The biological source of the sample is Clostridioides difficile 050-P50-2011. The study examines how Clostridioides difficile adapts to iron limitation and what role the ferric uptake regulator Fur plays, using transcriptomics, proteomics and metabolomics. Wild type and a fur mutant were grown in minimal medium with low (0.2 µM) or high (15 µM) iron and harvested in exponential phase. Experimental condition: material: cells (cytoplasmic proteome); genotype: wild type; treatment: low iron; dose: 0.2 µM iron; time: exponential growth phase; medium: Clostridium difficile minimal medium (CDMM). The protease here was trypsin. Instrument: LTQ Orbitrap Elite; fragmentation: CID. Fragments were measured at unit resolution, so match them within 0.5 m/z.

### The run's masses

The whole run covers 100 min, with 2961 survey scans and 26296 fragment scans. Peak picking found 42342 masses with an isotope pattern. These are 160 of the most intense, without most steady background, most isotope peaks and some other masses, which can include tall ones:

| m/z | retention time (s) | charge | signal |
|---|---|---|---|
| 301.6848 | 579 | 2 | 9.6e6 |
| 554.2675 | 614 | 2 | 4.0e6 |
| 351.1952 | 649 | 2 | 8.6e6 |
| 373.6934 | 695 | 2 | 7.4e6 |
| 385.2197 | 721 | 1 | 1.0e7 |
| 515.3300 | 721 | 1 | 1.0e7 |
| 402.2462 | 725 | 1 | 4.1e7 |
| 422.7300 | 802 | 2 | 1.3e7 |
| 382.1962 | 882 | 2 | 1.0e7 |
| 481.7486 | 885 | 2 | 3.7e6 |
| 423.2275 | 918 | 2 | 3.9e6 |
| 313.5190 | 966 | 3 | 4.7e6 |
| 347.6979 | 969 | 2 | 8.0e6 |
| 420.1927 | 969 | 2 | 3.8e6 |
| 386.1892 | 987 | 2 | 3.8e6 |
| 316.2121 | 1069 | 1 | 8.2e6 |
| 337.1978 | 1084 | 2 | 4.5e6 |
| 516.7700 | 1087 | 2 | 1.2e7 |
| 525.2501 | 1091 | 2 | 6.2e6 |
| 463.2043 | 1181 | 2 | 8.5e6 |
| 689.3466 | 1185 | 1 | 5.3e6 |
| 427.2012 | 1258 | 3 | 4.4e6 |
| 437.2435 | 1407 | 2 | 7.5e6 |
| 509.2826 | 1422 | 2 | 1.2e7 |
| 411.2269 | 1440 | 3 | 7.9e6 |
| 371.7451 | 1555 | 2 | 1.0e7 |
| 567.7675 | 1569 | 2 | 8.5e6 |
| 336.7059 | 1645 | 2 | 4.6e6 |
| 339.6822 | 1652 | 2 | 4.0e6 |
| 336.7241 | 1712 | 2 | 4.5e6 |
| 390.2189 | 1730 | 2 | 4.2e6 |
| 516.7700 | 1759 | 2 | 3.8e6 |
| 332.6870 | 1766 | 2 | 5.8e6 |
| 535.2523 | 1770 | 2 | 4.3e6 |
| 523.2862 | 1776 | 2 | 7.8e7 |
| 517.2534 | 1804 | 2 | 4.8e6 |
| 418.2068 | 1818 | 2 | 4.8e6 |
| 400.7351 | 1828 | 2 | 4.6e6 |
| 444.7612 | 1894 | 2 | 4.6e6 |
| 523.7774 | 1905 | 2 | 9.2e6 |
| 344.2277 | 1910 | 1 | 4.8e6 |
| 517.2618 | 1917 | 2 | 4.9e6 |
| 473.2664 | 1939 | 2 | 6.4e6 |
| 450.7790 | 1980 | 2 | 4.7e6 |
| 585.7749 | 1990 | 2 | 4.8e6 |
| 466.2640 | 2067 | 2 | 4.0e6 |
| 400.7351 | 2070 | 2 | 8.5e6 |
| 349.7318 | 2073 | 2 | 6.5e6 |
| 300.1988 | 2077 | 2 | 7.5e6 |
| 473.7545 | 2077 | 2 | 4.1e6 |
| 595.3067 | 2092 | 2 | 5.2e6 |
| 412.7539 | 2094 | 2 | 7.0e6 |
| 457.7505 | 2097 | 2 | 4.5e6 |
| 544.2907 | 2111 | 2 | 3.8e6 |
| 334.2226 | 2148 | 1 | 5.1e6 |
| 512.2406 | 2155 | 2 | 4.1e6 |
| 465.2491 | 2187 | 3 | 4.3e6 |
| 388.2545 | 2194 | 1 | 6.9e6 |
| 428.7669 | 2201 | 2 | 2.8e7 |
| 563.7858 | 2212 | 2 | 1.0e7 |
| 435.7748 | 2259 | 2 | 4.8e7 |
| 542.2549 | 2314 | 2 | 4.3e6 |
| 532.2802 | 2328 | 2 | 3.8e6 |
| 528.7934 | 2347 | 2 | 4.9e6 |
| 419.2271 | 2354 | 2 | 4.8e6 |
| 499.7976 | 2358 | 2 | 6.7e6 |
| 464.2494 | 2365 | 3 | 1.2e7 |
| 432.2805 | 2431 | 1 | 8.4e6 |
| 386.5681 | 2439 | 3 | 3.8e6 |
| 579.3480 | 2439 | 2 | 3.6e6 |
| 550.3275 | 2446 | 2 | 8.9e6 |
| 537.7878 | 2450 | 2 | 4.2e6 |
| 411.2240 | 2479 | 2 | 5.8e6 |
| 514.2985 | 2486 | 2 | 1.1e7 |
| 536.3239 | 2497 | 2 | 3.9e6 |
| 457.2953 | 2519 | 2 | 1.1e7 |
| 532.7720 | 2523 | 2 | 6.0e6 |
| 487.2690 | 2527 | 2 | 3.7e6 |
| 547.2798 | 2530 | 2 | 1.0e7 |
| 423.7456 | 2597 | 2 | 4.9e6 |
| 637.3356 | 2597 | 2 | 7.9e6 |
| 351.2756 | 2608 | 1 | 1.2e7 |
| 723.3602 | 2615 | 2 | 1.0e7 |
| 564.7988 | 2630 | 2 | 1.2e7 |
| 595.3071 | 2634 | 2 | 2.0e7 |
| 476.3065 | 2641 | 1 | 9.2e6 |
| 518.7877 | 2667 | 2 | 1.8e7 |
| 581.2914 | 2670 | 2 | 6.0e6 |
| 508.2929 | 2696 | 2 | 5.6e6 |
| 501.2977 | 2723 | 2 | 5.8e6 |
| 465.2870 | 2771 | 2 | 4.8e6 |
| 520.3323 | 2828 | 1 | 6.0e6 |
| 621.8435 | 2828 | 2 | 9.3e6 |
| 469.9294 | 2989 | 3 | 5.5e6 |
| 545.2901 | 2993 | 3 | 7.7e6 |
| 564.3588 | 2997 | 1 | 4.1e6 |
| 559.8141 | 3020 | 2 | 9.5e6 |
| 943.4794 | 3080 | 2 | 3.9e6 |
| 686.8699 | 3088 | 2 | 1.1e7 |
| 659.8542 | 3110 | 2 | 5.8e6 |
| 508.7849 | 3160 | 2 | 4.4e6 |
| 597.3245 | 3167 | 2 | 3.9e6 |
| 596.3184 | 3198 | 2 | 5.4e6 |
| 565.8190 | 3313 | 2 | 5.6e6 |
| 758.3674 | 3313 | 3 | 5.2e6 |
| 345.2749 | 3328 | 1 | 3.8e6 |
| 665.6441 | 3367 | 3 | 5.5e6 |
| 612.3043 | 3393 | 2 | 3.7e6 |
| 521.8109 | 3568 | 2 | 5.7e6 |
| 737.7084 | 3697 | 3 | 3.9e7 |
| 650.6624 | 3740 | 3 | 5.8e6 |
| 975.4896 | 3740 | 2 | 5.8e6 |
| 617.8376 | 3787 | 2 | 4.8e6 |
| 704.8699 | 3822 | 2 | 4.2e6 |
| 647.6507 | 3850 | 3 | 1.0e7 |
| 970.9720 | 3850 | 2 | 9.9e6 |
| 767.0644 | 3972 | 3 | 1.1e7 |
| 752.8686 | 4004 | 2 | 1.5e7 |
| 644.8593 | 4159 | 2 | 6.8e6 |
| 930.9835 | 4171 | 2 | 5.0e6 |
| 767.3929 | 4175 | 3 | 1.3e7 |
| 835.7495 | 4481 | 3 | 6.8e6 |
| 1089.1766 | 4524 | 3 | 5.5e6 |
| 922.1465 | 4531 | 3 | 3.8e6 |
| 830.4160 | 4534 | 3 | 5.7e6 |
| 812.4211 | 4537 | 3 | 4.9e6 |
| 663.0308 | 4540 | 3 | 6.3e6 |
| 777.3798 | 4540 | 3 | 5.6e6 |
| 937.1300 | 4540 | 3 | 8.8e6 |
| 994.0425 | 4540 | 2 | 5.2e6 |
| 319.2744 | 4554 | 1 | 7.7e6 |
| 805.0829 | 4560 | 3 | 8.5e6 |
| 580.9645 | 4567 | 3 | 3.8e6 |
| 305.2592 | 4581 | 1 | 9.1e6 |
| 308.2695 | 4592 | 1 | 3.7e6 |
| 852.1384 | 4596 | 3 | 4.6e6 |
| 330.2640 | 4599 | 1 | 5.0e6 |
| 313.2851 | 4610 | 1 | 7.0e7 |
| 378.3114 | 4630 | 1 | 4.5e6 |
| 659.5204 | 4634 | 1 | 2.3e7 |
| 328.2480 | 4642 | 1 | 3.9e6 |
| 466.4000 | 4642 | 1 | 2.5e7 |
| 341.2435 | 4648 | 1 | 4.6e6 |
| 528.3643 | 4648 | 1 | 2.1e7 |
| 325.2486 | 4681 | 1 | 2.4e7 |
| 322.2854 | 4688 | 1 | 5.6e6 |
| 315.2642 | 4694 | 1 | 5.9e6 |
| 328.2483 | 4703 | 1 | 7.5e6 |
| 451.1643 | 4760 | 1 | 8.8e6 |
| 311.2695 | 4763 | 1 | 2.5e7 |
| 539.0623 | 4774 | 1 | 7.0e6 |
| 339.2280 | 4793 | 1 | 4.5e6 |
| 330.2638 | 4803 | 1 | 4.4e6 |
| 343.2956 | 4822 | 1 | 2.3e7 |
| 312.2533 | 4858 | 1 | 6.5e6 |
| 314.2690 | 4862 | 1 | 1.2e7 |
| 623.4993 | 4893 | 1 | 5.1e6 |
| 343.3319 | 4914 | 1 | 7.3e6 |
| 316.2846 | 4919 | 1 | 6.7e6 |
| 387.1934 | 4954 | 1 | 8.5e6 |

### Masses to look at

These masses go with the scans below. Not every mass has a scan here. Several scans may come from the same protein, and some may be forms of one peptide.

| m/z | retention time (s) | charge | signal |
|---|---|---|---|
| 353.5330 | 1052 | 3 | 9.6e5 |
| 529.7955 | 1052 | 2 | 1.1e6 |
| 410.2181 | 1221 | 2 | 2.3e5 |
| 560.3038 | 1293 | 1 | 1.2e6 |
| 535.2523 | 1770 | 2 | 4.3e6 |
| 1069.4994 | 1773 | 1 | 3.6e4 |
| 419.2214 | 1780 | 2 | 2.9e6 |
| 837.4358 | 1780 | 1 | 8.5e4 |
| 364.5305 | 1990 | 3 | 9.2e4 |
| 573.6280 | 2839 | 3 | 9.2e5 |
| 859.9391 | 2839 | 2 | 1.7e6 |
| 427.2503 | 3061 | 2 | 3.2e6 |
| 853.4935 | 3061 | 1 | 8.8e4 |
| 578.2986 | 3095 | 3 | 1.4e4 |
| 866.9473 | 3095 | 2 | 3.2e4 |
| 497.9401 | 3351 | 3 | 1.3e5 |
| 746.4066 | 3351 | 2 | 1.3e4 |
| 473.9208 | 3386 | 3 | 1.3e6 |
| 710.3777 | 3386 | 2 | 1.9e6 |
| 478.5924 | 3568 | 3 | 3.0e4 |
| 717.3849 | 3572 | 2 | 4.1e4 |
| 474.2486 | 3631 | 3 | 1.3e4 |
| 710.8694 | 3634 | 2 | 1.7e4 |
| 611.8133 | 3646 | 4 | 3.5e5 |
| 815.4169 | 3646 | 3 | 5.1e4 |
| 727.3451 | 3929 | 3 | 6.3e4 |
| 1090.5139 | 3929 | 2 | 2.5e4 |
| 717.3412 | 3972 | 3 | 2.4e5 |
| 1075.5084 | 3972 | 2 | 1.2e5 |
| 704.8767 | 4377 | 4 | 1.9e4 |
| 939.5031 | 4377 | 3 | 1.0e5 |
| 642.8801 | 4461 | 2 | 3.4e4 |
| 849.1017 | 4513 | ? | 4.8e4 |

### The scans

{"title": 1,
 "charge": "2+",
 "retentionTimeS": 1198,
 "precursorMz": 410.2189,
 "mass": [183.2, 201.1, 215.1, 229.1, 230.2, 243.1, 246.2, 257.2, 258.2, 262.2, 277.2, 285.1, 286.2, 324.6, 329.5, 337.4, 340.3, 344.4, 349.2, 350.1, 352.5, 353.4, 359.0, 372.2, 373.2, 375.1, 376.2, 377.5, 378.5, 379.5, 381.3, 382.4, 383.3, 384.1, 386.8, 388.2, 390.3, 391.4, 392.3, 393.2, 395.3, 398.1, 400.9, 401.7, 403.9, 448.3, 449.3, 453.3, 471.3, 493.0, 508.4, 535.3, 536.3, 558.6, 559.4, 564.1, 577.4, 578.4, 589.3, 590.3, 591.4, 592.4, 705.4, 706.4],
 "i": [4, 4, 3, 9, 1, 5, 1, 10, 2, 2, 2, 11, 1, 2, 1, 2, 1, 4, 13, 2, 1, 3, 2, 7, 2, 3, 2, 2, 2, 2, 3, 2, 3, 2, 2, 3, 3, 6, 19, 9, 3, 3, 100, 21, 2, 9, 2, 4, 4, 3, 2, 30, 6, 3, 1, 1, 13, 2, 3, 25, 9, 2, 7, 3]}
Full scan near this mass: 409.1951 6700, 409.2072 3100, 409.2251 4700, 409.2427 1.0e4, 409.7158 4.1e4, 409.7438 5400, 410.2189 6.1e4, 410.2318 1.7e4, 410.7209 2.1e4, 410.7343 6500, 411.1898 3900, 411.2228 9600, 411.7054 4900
Assigned peaks: 448.3: y4 | 577.4: y5 +E | 243.1: b2 +IE | 372.2: b3 +E | 229.1: y2-NH3 | 215.1: a2 | 400.9: prec-H2O²⁺ | 373.2: b3+i | 449.3: y4+i | 578.4: y5+i
Plausible peptides:
1. IEEAMVK (65%)
Protein: Malonyl CoA-acyl carrier protein transacylase (fabD, Q18B46), if the peptide is right

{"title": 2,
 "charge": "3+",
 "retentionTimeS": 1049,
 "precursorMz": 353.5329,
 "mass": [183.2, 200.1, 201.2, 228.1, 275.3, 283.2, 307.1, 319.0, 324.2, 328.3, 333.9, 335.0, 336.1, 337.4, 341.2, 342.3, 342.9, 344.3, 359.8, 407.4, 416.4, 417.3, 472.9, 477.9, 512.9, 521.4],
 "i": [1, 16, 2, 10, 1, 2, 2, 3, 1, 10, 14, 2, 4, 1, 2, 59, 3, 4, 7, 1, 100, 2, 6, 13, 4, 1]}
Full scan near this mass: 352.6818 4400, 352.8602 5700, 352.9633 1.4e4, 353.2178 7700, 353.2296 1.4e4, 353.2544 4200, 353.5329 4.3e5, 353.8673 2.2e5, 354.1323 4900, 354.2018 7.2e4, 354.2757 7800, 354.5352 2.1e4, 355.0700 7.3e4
Assigned peaks: 359.8: y6²⁺ | 416.4: y7²⁺ +I | 472.9: y8²⁺ +I | 228.1: b2 +NI | 341.2: b3 +I | 328.3: b6²⁺ +GEK | 200.1: a2 or b4²⁺
Plausible peptides:
1. NIIGEKEQK (99%)
Protein: Phosphoribosylformylglycinamidine synthase (purL, Q18CW3)

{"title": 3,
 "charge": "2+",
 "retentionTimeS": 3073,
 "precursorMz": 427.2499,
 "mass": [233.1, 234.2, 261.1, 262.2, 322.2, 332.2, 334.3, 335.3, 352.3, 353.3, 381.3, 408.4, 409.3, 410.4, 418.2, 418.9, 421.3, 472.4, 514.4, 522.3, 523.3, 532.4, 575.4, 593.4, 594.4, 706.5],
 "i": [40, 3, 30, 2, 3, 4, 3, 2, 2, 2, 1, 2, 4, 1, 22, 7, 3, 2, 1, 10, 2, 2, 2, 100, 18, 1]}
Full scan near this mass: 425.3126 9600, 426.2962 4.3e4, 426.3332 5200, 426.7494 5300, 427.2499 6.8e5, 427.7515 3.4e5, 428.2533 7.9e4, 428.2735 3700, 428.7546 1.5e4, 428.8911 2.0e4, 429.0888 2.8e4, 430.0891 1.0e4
Assigned peaks: 322.2: y2 +FR | 421.3: y3 +V | 522.3: y4 +T | 593.4: y5 +A | 261.1: b2 +FI | 332.2: b3 +A | 575.4: y5-H2O | 233.1: a2 | 418.2: prec-H2O²⁺ | 523.3: y4+i | 594.4: y5+i
Plausible peptides:
1. FIATVFR (99%)
Protein: Phosphoribosylformylglycinamidine synthase (purL, Q18CW3)

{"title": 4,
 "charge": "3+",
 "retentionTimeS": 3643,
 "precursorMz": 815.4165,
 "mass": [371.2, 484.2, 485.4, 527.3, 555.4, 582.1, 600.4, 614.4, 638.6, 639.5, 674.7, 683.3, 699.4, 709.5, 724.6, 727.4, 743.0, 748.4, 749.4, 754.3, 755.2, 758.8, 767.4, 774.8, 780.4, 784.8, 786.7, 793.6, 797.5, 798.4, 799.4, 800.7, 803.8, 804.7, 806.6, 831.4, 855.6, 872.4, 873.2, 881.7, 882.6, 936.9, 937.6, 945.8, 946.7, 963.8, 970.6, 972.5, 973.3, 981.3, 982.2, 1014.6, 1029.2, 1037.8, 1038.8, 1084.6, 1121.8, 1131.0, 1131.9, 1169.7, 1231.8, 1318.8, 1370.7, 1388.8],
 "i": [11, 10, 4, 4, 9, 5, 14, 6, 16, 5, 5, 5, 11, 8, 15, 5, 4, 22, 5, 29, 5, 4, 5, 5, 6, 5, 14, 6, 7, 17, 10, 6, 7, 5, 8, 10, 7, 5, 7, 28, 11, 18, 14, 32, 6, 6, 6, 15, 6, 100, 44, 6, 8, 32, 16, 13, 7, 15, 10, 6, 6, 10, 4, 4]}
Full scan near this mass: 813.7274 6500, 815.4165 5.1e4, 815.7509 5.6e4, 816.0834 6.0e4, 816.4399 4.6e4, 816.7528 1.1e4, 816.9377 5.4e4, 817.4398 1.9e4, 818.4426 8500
Assigned peaks: 527.3: y5 | 614.4: y6 +S | 727.4: y7 +I | 798.4: y8 +A | 638.6: y12²⁺ | 724.6: y14²⁺ +GD | 831.4: y16²⁺ +NV | 881.7: y17²⁺ +T | 945.8: y18²⁺ +Q | 981.3: y19²⁺ +A | 1037.8: y20²⁺ +L | 1131.0: y21²⁺ +W | 754.3: y21³⁺ | 786.7: y22³⁺ +P | 371.2: b3 +SPW | 484.2: b4 +L | 555.4: b5 +A | 683.3: b6 +Q | 1169.7: b11 | 709.5: y7-H2O | 780.4: y8-H2O | 972.5: y19-NH3²⁺ or y19-H2O²⁺ | 485.4: b4+i | 799.4: y8+i
Plausible peptides:
1. SPWLAQTNVGDIHNIAISHGEGK (99%)
Protein: Phosphoribosylformylglycinamidine synthase (purL, Q18CW3)

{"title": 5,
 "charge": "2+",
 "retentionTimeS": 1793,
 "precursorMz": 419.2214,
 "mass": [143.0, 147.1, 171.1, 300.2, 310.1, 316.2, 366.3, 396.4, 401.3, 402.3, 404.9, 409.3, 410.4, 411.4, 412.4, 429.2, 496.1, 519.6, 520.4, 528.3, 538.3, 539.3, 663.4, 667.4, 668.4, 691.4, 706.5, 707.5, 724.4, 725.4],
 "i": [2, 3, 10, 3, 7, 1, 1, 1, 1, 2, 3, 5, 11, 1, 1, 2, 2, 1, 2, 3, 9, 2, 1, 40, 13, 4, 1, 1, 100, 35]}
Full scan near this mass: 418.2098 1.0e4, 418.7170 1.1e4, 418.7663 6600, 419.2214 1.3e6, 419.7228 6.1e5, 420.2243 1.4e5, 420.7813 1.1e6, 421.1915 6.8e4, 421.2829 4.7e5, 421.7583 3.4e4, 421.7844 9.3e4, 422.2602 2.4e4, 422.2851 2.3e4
Assigned peaks: 147.1: y1 +K | 310.1: y2 +Y | 409.3: y3 +V | 538.3: y4 +E | 667.4: y5 +E | 724.4: y6 +G | 171.1: b2 +IG | 300.2: b3 +E | 429.2: b4 +E | 528.3: b5 +V | 691.4: b6 +Y | 410.4: prec-H2O²⁺ | 539.3: y4+i | 668.4: y5+i | 725.4: y6+i
Plausible peptides:
1. IGEEVYK (99%)
Protein: Phosphoribosylformylglycinamidine synthase (purL, Q18CW3)

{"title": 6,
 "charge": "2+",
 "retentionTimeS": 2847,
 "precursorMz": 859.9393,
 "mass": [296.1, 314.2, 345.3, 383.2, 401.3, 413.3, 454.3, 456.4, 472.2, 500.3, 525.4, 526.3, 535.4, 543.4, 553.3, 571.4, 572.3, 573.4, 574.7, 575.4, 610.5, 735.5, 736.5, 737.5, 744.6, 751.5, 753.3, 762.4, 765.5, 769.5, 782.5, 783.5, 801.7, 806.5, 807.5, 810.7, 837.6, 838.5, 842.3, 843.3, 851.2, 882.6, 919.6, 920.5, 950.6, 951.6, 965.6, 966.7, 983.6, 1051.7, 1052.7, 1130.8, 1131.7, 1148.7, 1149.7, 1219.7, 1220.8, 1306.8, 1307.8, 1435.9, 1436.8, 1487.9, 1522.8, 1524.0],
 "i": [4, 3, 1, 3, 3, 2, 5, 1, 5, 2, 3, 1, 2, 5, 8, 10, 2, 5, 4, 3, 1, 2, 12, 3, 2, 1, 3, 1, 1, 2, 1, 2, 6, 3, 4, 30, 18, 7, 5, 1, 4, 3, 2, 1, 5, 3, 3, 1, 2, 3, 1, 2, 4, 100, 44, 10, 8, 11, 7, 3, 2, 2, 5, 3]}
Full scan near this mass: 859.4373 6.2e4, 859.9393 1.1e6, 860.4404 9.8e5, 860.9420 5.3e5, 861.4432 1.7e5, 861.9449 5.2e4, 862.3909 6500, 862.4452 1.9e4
Assigned peaks: 345.3: y3 +IGR | 573.4: y5 +NN | 736.5: y6 +Y | 837.6: y7 +T | 950.6: y8 +L | 1051.7: y9 +T | 1148.7: y10 +P | 1219.7: y11 +A | 1306.8: y12 +S | 1435.9: y13 +E | 1522.8: y14 +S | 810.7: y15²⁺ +P | 413.3: b4 | 571.4: b6 +SA | 882.6: b9 +PTL | 983.6: b10 +T | 1487.9: b14 | 1131.7: y10-NH3 | 553.3: b6-H2O | 751.5: b8-H2O | 965.6: b10-H2O | 472.2: a5 | 543.4: a6 | 851.2: prec-H2O²⁺ | 572.3: b6+i | 737.5: y6+i | 838.5: y7+i | 951.6: y8+i | 966.7: b10-H2O+i | 1052.7: y9+i | 1149.7: y10+i | 1220.8: y11+i | 1307.8: y12+i | 1436.8: y13+i | 1524.0: y14+i
Plausible peptides:
1. VPSESAPTLTYNNIGR (99%)
Protein: Phosphoribosylformylglycinamidine synthase (purL, Q18CW3)

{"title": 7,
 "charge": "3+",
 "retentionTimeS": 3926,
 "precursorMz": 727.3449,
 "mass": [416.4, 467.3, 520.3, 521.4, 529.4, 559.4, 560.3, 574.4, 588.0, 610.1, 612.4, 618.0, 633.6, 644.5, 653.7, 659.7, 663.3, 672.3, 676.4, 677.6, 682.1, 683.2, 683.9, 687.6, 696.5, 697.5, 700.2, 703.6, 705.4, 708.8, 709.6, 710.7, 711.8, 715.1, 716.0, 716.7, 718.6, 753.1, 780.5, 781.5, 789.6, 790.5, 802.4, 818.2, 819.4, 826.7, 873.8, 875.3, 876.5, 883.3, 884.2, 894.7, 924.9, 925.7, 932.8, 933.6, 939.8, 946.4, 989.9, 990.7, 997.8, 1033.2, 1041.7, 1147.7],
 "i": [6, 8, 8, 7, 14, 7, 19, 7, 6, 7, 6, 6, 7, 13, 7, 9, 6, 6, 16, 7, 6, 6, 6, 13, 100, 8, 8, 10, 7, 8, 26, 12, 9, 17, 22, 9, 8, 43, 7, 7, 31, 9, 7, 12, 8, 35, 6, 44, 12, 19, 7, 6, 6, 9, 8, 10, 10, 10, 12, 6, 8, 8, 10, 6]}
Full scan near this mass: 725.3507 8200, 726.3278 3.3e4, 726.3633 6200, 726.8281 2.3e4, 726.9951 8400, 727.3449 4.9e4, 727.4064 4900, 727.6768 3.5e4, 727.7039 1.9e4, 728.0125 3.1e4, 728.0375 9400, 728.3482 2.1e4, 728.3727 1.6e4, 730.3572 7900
Assigned peaks: 560.3: y6 | 703.6: y7 +E(+14.02) | 818.2: y8 +D | 875.3: y9 +G | 946.4: y10 +A | 696.5: y15²⁺ | 753.1: y16²⁺ +L | 826.7: y17²⁺ +M(+15.99) | 883.3: y18²⁺ +I | 939.8: y19²⁺ +I | 416.4: b4 | 529.4: b5 +I | 676.4: b6 +M(+15.99) | 789.6: b7 +L | 1147.7: b11 | 574.4: b11²⁺ | 618.0: b12²⁺ +S | 682.1: b14²⁺ +AG | 644.5: b13-H2O²⁺ | 790.5: b7+i | 876.5: y9+i
Plausible peptides:
1. SSQIIM(+15.99)LPGGFSAGDE(+14.02)PDGSGK (75%)
2. SSQIIM(+15.99)LPGGFSAGD(+14.02)EPDGSGK (10%)
Too few site-determining ions to place the modification firmly.
Protein: Phosphoribosylformylglycinamidine synthase (purL, Q18CW3)

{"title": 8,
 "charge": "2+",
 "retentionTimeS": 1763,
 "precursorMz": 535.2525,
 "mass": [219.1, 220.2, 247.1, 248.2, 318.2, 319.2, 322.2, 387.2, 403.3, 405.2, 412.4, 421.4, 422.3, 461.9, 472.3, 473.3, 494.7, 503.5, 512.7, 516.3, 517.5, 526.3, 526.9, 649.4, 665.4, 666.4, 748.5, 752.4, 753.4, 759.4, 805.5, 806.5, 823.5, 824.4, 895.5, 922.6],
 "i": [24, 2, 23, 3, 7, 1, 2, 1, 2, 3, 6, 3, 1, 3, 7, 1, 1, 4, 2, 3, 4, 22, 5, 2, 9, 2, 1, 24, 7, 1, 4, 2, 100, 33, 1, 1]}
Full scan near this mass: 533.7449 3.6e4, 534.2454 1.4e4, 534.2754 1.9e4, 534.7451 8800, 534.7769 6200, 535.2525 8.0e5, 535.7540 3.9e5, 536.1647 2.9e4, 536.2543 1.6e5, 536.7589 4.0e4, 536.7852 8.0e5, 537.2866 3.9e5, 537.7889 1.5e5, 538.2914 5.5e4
Assigned peaks: 322.2: y2 +M(+15.99)R | 421.4: y3 +V | 665.4: y5 +ED | 752.4: y6 +S | 823.5: y7 +A | 412.4: y7²⁺ | 461.9: y8²⁺ +V | 247.1: b2 +FV | 318.2: b3 +A | 405.2: b4 +S | 805.5: y7-H2O | 516.3: b5-H2O | 219.1: a2 | 526.3: prec-H2O²⁺ | 666.4: y5+i | 753.4: y6+i | 806.5: y7-H2O+i | 824.4: y7+i
Plausible peptides:
1. FVASEDVM(+15.99)R (99%)
Protein: Phosphoribosylformylglycinamidine synthase (purL, Q18CW3)

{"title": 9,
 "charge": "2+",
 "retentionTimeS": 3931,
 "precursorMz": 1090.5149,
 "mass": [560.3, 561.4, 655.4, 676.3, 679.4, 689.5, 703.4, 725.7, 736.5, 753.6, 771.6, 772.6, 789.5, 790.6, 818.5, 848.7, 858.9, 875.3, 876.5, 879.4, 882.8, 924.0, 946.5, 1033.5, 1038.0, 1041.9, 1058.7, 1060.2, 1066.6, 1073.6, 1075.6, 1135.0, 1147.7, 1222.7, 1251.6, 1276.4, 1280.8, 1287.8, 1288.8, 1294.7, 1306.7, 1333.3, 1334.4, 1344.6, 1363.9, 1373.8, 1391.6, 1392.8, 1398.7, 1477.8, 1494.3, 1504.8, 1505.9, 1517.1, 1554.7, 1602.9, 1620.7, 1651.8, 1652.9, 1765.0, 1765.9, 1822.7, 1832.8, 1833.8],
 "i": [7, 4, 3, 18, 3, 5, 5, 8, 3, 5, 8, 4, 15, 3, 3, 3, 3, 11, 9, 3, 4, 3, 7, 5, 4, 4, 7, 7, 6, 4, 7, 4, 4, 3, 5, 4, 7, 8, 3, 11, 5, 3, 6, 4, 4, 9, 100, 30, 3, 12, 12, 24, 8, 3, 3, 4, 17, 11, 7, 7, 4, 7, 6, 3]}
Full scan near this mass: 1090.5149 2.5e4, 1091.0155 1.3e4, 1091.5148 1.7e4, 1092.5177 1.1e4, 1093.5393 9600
Assigned peaks: 560.3: y6 | 703.4: y7 +E(+14.02) | 818.5: y8 +D | 875.3: y9 +G | 946.5: y10 +A | 1033.5: y11 +S | 1294.7: y14 +GGF | 1391.6: y15 +P | 1504.8: y16 +L | 1651.8: y17 +M(+15.99) | 676.3: b6 | 789.5: b7 +L | 1147.7: b11 | 1477.8: b15 | 1620.7: b16 +E(+14.02) | 1832.8: b18 +PD | 1373.8: y15-H2O | 1287.8: b13-H2O | 1344.6: b14-H2O | 1602.9: b16-H2O | 790.6: b7+i | 1288.8: b13-H2O+i | 1392.8: y15+i | 1505.9: y16+i | 1652.9: y17+i | 1833.8: b18+i
Plausible peptides:
1. SSQIIM(+15.99)LPGGFSAGDE(+14.02)PDGSGK (85%)
Protein: Phosphoribosylformylglycinamidine synthase (purL, Q18CW3)

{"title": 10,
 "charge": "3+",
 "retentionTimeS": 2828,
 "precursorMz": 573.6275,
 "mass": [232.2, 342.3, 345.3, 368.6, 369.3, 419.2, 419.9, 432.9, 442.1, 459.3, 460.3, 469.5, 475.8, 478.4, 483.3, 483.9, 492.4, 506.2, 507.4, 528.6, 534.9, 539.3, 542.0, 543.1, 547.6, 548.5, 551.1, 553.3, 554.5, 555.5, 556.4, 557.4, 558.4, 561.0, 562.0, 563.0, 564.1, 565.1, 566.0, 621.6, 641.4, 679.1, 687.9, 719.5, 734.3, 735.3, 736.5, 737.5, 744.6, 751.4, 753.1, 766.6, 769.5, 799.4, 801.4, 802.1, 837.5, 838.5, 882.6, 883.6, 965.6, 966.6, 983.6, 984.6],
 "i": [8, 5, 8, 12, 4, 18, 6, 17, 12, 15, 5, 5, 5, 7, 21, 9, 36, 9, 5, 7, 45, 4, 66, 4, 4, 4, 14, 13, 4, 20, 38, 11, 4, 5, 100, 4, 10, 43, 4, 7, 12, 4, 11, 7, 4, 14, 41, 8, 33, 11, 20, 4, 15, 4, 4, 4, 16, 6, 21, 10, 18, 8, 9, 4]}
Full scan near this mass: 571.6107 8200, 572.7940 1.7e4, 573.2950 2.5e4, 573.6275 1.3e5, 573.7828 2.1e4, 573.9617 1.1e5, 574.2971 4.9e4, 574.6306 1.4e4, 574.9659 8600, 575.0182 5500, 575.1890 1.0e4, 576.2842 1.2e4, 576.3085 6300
Same neutral mass as scan 6, at another charge and at about the same time. Shared peaks include that scan's b9, b10, y3, y6 and y7.
Assigned peaks: 232.2: y2 +GR | 345.3: y3 +I | 459.3: y4 +N | 736.5: y6 +YN | 837.5: y7 +T | 419.2: y7²⁺ | 475.8: y8²⁺ +L | 769.5: b8 | 882.6: b9 +L | 442.1: b9²⁺ | 983.6: b10 +T | 492.4: b10²⁺ | 687.9: b13²⁺ +YNN | 744.6: b14²⁺ +I | 556.4: y5-NH3 | 719.5: y6-NH3 | 753.1: y14-H2O²⁺ | 553.3: b6-H2O | 751.4: b8-H2O | 432.9: b9-H2O²⁺ | 965.6: b10-H2O | 565.1: b11-H2O²⁺ | 483.3: b10-H2O²⁺ or b5-NH3 | 460.3: y4+i | 557.4: y5-NH3+i | 737.5: y6+i | 838.5: y7+i | 883.6: b9+i | 966.6: b10-H2O+i | 984.6: b10+i
Plausible peptides:
1. VPSESAPTLTYNNIGR (90%)
Protein: Phosphoribosylformylglycinamidine synthase (purL, Q18CW3)

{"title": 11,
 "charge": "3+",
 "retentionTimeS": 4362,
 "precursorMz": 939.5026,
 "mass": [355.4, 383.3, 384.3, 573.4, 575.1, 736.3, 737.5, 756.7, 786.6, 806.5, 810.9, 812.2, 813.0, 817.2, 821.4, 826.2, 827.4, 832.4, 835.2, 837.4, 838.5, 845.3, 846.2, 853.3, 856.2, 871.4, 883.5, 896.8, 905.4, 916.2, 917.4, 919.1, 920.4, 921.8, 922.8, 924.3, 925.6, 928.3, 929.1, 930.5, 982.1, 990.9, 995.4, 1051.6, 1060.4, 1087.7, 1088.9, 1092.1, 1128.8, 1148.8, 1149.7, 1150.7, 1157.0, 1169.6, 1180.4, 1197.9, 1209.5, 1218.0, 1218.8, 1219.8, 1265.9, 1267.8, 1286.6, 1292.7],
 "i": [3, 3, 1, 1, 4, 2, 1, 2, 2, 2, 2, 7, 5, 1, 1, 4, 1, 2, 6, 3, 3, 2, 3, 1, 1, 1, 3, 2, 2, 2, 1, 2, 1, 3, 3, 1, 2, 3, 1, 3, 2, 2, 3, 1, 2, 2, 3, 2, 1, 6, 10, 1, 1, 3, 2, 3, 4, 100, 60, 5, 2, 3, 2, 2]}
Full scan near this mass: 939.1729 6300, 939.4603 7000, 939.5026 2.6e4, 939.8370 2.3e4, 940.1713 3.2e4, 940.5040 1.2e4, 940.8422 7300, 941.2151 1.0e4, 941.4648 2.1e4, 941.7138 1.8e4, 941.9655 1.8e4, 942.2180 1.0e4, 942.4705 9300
Compared with scan 6, the neutral mass is about 1097.62 Da heavier. The peaks in common include that scan's y7, y10 and y15²⁺.
Assigned peaks: 837.4: y7 | 1148.8: y10 +PTL | 575.1: y10²⁺ | 810.9: y15²⁺ | 1087.7: y20²⁺ | 1218.0: y22²⁺ +PY | 383.3: b4 | 1197.9: b11 | 835.2: b16²⁺ | 355.4: a4
Plausible peptides:
1. LGLVPYGEIRVPSESAPTLTYNNIGR (90%)
Protein: Phosphoribosylformylglycinamidine synthase (purL, Q18CW3)

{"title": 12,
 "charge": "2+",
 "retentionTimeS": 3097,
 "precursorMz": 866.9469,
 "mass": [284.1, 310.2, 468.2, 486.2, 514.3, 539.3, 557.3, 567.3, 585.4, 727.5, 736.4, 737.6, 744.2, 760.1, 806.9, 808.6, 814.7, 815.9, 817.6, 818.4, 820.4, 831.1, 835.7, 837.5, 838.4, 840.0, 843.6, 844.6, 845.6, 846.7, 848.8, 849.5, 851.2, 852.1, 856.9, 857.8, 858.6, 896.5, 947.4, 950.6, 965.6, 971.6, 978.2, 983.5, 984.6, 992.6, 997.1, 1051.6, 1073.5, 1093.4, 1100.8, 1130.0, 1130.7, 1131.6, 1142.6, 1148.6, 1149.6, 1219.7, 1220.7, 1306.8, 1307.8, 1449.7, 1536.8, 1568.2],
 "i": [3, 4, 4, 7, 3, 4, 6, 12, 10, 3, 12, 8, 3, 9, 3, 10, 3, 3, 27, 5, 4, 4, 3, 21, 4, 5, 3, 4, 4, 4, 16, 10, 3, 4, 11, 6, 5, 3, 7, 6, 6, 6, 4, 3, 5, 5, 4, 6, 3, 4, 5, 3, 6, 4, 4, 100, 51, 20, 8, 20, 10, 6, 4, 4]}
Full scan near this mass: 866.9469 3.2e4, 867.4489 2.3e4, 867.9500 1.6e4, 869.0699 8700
Compared with scan 6, this peptide measures about 14.02 Da heavier. Recurring here: scan 6's y6, y7, y8, y9, y10, y11 and y12. Shifted by that mass, divided by the ion's charge: that scan's b6 to 585.4, b9 to 896.5, y13 to 1449.7, y14 to 1536.8, y15²⁺ to 817.6.
Assigned peaks: 736.4: y6 | 837.5: y7 +T | 950.6: y8 +L | 1051.6: y9 +T | 1148.6: y10 +P | 1219.7: y11 +A | 1306.8: y12 +S | 1449.7: y13 +E(+14.02) | 1536.8: y14 +S | 817.6: y15²⁺ +P | 284.1: b3 +VPS | 514.3: b5 +E(+14.02)S | 585.4: b6 +A | 896.5: b9 +PTL | 820.4: y7-NH3 | 1130.7: y10-H2O | 760.1: y14-H2O²⁺ | 808.6: y15-H2O²⁺ | 567.3: b6-H2O | 1142.6: b11-H2O | 486.2: a5 | 557.3: a6 | 838.4: y7+i | 1149.6: y10+i | 1220.7: y11+i | 1307.8: y12+i
Plausible peptides:
1. VPSE(+14.02)SAPTLTYNNIGR (90%)
Protein: Phosphoribosylformylglycinamidine synthase (purL, Q18CW3)

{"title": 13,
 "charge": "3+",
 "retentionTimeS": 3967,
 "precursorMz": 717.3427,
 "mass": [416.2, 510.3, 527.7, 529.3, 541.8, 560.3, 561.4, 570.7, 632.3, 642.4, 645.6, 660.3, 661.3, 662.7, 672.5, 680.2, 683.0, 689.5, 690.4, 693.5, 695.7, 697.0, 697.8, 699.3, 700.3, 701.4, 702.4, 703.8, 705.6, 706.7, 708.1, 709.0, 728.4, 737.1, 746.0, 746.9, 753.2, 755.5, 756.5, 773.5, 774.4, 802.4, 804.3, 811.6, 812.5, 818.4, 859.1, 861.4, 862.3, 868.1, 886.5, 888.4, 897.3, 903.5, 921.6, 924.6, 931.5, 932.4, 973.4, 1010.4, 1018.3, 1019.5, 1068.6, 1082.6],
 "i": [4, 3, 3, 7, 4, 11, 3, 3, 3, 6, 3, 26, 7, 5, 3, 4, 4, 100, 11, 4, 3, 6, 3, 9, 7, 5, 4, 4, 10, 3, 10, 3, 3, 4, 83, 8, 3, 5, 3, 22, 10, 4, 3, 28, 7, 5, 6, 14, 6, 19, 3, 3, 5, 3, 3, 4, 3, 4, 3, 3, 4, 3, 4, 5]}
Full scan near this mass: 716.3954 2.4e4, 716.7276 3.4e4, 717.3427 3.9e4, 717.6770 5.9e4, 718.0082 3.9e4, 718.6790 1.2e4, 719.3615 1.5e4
Assigned peaks: 560.3: y6 | 804.3: y8 +DE | 861.4: y9 +G | 932.4: y10 +A | 510.3: y11²⁺ +S | 689.5: y15²⁺ | 746.0: y16²⁺ +L | 811.6: y17²⁺ +M | 868.1: y18²⁺ +I | 924.6: y19²⁺ +I | 416.2: b4 | 529.3: b5 +I | 660.3: b6 +M | 773.5: b7 +L | 561.4: y6+i | 661.3: b6+i | 774.4: b7+i | 862.3: y9+i
Plausible peptides:
1. SSQIIMLPGGFSAGDEPDGSGK (99%)
Protein: Phosphoribosylformylglycinamidine synthase (purL, Q18CW3)

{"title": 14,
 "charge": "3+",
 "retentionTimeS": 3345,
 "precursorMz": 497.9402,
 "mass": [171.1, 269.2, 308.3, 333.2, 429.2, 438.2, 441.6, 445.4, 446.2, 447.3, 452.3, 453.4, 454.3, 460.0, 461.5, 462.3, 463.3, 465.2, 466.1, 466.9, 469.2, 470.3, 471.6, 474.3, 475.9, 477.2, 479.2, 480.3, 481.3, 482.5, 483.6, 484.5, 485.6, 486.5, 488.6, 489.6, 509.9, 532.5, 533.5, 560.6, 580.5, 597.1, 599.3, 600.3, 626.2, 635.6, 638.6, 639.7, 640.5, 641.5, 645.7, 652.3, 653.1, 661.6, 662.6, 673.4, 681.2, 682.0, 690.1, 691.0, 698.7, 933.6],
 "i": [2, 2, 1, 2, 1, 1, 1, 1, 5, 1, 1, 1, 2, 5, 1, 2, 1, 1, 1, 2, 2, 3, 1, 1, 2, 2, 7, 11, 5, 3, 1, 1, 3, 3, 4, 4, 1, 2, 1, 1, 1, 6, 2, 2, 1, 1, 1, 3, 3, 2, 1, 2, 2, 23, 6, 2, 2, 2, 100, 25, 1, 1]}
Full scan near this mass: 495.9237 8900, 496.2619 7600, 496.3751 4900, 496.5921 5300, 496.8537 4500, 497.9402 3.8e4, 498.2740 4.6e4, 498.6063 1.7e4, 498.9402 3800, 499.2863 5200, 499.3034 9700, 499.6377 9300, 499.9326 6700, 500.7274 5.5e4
Assigned peaks: 333.2: y3 +GEK | 446.2: y4 +I | 532.5: y9²⁺ | 597.1: y10²⁺ +E | 661.6: y11²⁺ +E | 690.1: y12²⁺ +G | 171.1: b2 +IG | 447.3: y4+i
Plausible peptides:
1. IGEEVYKNIIGEK (99%)
Protein: Phosphoribosylformylglycinamidine synthase (purL, Q18CW3)

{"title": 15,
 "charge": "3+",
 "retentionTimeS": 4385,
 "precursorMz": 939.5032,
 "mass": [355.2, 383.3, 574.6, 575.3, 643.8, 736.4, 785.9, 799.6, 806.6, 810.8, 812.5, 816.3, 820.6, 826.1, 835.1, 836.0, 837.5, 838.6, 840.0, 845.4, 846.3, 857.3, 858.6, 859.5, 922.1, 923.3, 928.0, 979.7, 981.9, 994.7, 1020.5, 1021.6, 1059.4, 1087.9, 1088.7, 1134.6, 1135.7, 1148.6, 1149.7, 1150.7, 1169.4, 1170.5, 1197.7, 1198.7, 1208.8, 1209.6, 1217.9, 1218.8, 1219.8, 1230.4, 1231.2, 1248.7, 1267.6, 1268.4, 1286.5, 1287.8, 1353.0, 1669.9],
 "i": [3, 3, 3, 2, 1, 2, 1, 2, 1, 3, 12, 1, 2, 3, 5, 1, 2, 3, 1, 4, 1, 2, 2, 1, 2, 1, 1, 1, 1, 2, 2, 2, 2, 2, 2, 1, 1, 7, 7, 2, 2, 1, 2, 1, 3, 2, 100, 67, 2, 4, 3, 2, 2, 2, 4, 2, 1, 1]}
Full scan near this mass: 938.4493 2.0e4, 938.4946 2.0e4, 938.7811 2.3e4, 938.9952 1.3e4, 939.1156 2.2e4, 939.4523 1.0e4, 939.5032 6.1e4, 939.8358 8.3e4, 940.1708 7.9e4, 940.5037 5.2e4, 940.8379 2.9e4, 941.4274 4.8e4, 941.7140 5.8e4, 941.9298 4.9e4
The same precursor as scan 11 and at about the same time. Recurring here: scan 11's b4, b11, b16²⁺, y10, y15²⁺, y20²⁺ and y22²⁺.
Assigned peaks: 1148.6: y10 | 810.8: y15²⁺ | 994.7: y18²⁺ +IRV | 1087.9: y20²⁺ +GE | 1217.9: y22²⁺ +PY | 1267.6: y23²⁺ +V | 845.4: y23³⁺ | 383.3: b4 | 1197.7: b11 | 835.1: b16²⁺ | 1208.8: y22-H2O²⁺ | 826.1: b16-H2O²⁺ | 355.2: a4 | 812.5: y22³⁺ or b8-NH3 | 1198.7: b11+i
Plausible peptides:
1. LGLVPYGEIRVPSESAPTLTYNNIGR (90%)
Protein: Phosphoribosylformylglycinamidine synthase (purL, Q18CW3)

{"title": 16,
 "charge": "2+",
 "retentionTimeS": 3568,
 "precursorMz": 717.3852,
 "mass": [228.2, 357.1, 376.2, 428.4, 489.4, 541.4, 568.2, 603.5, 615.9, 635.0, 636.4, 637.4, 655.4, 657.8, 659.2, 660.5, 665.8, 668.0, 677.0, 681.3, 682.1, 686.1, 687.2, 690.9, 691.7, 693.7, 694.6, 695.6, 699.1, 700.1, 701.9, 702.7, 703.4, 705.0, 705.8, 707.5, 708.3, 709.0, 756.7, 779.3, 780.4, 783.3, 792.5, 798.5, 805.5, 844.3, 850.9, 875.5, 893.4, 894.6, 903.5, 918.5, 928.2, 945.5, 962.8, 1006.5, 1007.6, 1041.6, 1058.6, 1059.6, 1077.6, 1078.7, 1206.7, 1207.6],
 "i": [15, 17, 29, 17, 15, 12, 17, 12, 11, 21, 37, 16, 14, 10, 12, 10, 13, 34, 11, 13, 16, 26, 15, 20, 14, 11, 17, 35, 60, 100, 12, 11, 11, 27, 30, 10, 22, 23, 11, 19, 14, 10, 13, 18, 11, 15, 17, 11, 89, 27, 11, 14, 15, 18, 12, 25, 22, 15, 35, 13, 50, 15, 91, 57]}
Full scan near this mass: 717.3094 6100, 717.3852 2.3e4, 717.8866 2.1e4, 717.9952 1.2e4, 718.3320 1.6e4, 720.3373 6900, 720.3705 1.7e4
Assigned peaks: 376.2: y3 +TQK | 489.4: y4 +L | 636.4: y5 +F | 779.3: y6 +E(+14.02) | 893.4: y7 +N | 1006.5: y8 +I | 1077.6: y9 +A | 1206.7: y10 +E | 668.0: y11²⁺ +Q | 228.2: b2 +VQ | 357.1: b3 +E | 428.4: b4 +A | 541.4: b5 +I | 655.4: b6 +N | 798.5: b7 +E(+14.02) | 945.5: b8 +F | 1058.6: b9 +L | 875.5: y7-H2O | 1041.6: b9-NH3 | 708.3: prec-H2O²⁺ | 637.4: y5+i | 894.6: y7+i | 1059.6: b9+i | 1078.7: y9+i | 1207.6: y10+i
Plausible peptides:
1. VQEAINE(+14.02)FLTQK (90%)
Protein: Phosphoribosylformylglycinamidine synthase (purL, Q18CW3)

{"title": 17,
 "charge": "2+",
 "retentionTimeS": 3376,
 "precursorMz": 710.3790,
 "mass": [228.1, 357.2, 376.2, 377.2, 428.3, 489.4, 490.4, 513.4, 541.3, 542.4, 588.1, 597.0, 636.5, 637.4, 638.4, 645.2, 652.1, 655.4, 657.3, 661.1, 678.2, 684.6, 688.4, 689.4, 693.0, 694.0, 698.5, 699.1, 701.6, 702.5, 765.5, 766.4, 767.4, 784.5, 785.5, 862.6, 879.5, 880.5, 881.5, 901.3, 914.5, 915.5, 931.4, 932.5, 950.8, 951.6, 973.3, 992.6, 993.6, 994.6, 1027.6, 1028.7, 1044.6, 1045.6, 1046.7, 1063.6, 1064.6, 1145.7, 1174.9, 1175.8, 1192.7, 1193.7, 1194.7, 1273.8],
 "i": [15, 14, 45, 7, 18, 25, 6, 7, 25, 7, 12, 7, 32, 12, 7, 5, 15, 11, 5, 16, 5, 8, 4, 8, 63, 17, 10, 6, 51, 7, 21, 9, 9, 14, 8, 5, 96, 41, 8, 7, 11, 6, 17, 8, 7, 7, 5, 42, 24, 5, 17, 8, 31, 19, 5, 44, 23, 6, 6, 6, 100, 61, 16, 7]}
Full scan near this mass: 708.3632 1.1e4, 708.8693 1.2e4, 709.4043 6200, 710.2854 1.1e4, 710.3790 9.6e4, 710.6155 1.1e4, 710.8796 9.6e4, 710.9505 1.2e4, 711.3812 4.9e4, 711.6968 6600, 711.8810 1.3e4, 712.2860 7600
Relative to scan 16, this peptide measures about 14.01 Da lighter. The peaks in common include scan 16's b2, b3, b4, b5, b6, y3, y4 and y5. Shifted by that mass: that scan's b7 to 784.5, b8 to 931.4, b9 to 1044.6, y6 to 765.5, y7 to 879.5.
Assigned peaks: 376.2: y3 +TQK | 489.4: y4 +L | 636.5: y5 +F | 765.5: y6 +E | 879.5: y7 +N | 992.6: y8 +I | 1063.6: y9 +A | 1192.7: y10 +E | 597.0: y10²⁺ | 661.1: y11²⁺ +Q | 228.1: b2 +VQ | 357.2: b3 +E | 428.3: b4 +A | 541.3: b5 +I | 655.4: b6 +N | 784.5: b7 +E | 931.4: b8 +F | 1044.6: b9 +L | 1145.7: b10 +T | 1273.8: b11 +Q | 862.6: y7-NH3 | 652.1: y11-H2O²⁺ | 767.4: b7-NH3 | 914.5: b8-NH3 | 1027.6: b9-NH3 | 513.4: a5 | 701.6: prec-H2O²⁺ | 377.2: y3+i | 490.4: y4+i | 542.4: b5+i | 637.4: y5+i | 785.5: b7+i | 880.5: y7+i | 915.5: b8-NH3+i | 932.5: b8+i | 993.6: y8+i | 1028.7: b9-NH3+i | 1064.6: y9+i | 1193.7: y10+i
Plausible peptides:
1. VQEAINEFLTQK (99%)
Protein: Phosphoribosylformylglycinamidine synthase (purL, Q18CW3)

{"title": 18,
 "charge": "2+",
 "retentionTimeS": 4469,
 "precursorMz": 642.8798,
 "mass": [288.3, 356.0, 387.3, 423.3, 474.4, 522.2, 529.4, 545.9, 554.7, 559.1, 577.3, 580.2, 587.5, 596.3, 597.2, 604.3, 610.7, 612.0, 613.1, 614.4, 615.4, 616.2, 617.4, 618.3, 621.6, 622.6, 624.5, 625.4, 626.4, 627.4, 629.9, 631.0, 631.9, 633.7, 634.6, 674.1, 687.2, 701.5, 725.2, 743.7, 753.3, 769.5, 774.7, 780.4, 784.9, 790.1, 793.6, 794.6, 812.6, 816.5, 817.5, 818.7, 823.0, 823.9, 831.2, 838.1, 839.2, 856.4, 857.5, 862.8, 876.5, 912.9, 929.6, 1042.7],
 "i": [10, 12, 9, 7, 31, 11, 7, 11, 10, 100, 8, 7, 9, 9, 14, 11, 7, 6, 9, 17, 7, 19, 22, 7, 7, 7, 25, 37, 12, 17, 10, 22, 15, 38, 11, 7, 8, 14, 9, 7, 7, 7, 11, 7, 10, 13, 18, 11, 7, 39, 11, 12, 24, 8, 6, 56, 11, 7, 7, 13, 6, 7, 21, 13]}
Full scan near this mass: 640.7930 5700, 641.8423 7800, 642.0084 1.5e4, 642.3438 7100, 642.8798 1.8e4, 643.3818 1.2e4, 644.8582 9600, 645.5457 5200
Assigned peaks: 288.3: y2 +LR | 387.3: y3 +V | 474.4: y4 +S | 587.5: y5 +I | 701.5: y6 +N | 816.5: y7 +D | 929.6: y8 +L | 1042.7: y9 +L | 522.2: y9²⁺ | 633.7: prec-H2O²⁺ | 817.5: y7+i
Plausible peptides:
1. ELLLDNISVLR (99%)
Protein: Uncharacterized protein (SAMEA3375112_02416, A0A9X8WQY1)

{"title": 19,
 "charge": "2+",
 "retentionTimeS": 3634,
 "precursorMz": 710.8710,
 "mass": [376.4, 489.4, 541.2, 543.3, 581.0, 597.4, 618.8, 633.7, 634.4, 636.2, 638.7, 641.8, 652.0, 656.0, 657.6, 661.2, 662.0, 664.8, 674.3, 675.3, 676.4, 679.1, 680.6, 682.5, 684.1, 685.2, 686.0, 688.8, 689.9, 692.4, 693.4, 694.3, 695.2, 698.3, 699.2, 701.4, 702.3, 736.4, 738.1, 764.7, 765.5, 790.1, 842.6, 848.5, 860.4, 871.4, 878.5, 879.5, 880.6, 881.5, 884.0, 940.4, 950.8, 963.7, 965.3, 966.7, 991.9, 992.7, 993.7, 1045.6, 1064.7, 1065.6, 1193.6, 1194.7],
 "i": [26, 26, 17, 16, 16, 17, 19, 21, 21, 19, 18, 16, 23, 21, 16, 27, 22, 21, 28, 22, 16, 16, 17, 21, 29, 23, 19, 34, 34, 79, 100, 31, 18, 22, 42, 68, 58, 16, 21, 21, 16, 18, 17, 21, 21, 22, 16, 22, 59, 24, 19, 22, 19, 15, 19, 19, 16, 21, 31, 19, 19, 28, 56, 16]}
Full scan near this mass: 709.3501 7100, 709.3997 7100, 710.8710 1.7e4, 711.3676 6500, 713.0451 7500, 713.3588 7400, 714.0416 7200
Against scan 17, this peptide measures about 0.98 Da heavier. Recurring here: that scan's y3, y4 and y10²⁺.
Assigned peaks: 376.4: y3 +TQK | 489.4: y4 +L | 880.6: y7 +N(+0.98)EF | 993.7: y8 +I | 1064.7: y9 +A | 1193.6: y10 +E | 597.4: y10²⁺ | 1045.6: b9 | 701.4: prec-H2O²⁺ | 881.5: y7+i | 1194.7: y10+i
Plausible peptides:
1. VQEAIN(+0.98)EFLTQK (99%)
Protein: Phosphoribosylformylglycinamidine synthase (purL, Q18CW3)

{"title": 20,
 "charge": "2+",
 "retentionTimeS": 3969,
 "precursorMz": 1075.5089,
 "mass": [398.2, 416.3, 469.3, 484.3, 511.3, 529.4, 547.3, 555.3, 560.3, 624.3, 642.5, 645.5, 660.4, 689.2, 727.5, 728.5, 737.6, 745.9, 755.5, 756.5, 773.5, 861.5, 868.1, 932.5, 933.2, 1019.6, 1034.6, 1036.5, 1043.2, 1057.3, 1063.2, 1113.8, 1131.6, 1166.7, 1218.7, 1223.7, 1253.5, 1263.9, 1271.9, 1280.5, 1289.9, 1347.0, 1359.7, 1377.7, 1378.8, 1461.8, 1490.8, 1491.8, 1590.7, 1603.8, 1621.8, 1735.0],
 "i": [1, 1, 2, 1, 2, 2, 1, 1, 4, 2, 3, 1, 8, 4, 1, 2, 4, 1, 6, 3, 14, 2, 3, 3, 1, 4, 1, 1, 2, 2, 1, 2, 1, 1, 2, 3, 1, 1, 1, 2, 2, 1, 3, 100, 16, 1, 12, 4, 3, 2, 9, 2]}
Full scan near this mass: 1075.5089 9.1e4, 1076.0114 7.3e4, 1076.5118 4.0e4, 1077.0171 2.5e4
Same neutral mass as scan 13, in a different charge state and at about the same time. The peaks in common include scan 13's b5, b6, b7, y6, y9, y10 and y18²⁺.
Assigned peaks: 560.3: y6 | 861.5: y9 +GDE | 932.5: y10 +A | 1019.6: y11 +S | 1223.7: y13 +GF | 1377.7: y15 +PG | 1490.8: y16 +L | 1621.8: y17 +M | 1735.0: y18 +I | 868.1: y18²⁺ | 529.4: b5 | 660.4: b6 +M | 773.5: b7 +L | 1218.7: b12 | 1461.8: b15 +AGD | 1590.7: b16 +E | 1359.7: y15-H2O | 642.5: b6-H2O | 755.5: b7-H2O | 1378.8: y15+i | 1491.8: y16+i
Plausible peptides:
1. SSQIIMLPGGFSAGDEPDGSGK (99%)
Protein: Phosphoribosylformylglycinamidine synthase (purL, Q18CW3)

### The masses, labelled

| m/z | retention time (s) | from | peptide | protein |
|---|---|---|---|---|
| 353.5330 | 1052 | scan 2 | NIIGEKEQK | purL |
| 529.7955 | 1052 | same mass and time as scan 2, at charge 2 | NIIGEKEQK | purL |
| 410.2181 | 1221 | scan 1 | IEEAMVK (uncertain) | fabD, if the peptide is right |
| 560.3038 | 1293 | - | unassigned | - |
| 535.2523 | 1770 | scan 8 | FVASEDVM(+15.99)R | purL |
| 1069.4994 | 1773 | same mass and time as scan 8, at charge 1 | FVASEDVM(+15.99)R | purL |
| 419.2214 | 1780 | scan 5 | IGEEVYK | purL |
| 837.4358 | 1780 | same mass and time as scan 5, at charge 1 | IGEEVYK | purL |
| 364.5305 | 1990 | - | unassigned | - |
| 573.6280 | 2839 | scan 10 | VPSESAPTLTYNNIGR | purL |
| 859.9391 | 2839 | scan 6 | VPSESAPTLTYNNIGR | purL |
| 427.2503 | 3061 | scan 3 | FIATVFR | purL |
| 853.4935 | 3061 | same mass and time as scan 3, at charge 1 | FIATVFR | purL |
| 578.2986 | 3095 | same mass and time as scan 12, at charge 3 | VPSE(+14.02)SAPTLTYNNIGR | purL |
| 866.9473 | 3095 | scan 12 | VPSE(+14.02)SAPTLTYNNIGR | purL |
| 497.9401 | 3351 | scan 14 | IGEEVYKNIIGEK | purL |
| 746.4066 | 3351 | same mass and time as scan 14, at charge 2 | IGEEVYKNIIGEK | purL |
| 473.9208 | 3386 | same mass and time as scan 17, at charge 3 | VQEAINEFLTQK | purL |
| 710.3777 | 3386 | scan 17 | VQEAINEFLTQK | purL |
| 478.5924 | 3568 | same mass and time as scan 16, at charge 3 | VQEAINE(+14.02)FLTQK | purL |
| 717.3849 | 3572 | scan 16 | VQEAINE(+14.02)FLTQK | purL |
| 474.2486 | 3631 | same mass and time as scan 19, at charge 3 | VQEAIN(+0.98)EFLTQK | purL |
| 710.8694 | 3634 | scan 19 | VQEAIN(+0.98)EFLTQK | purL |
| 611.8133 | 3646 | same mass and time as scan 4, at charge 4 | SPWLAQTNVGDIHNIAISHGEGK | purL |
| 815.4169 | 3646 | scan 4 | SPWLAQTNVGDIHNIAISHGEGK | purL |
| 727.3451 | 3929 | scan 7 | SSQIIM(+15.99)LPGGFSAGDE(+14.02)PDGSGK (site uncertain) | purL |
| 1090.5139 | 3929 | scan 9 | SSQIIM(+15.99)LPGGFSAGDE(+14.02)PDGSGK | purL |
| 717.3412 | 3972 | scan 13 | SSQIIMLPGGFSAGDEPDGSGK | purL |
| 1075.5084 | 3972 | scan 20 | SSQIIMLPGGFSAGDEPDGSGK | purL |
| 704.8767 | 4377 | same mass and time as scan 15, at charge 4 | LGLVPYGEIRVPSESAPTLTYNNIGR | purL |
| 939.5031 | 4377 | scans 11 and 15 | LGLVPYGEIRVPSESAPTLTYNNIGR | purL |
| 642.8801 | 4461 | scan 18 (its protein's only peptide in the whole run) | ELLLDNISVLR | Uncharacterized protein (A0A9X8WQY1) (rests on one peptide) |
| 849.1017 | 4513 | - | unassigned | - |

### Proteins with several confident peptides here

- Scans 2, 3, 4, 5, 6, 7, 8, 9, 10, 11, 12, 13, 14, 15, 16, 17, 19 and 20: 10 peptides of Phosphoribosylformylglycinamidine synthase (purL, Q18CW3). These scans cover residues 1058-1086, 1090-1101, 1118-1143, 1158-1189 and 1243-1258 of its 1268 residues.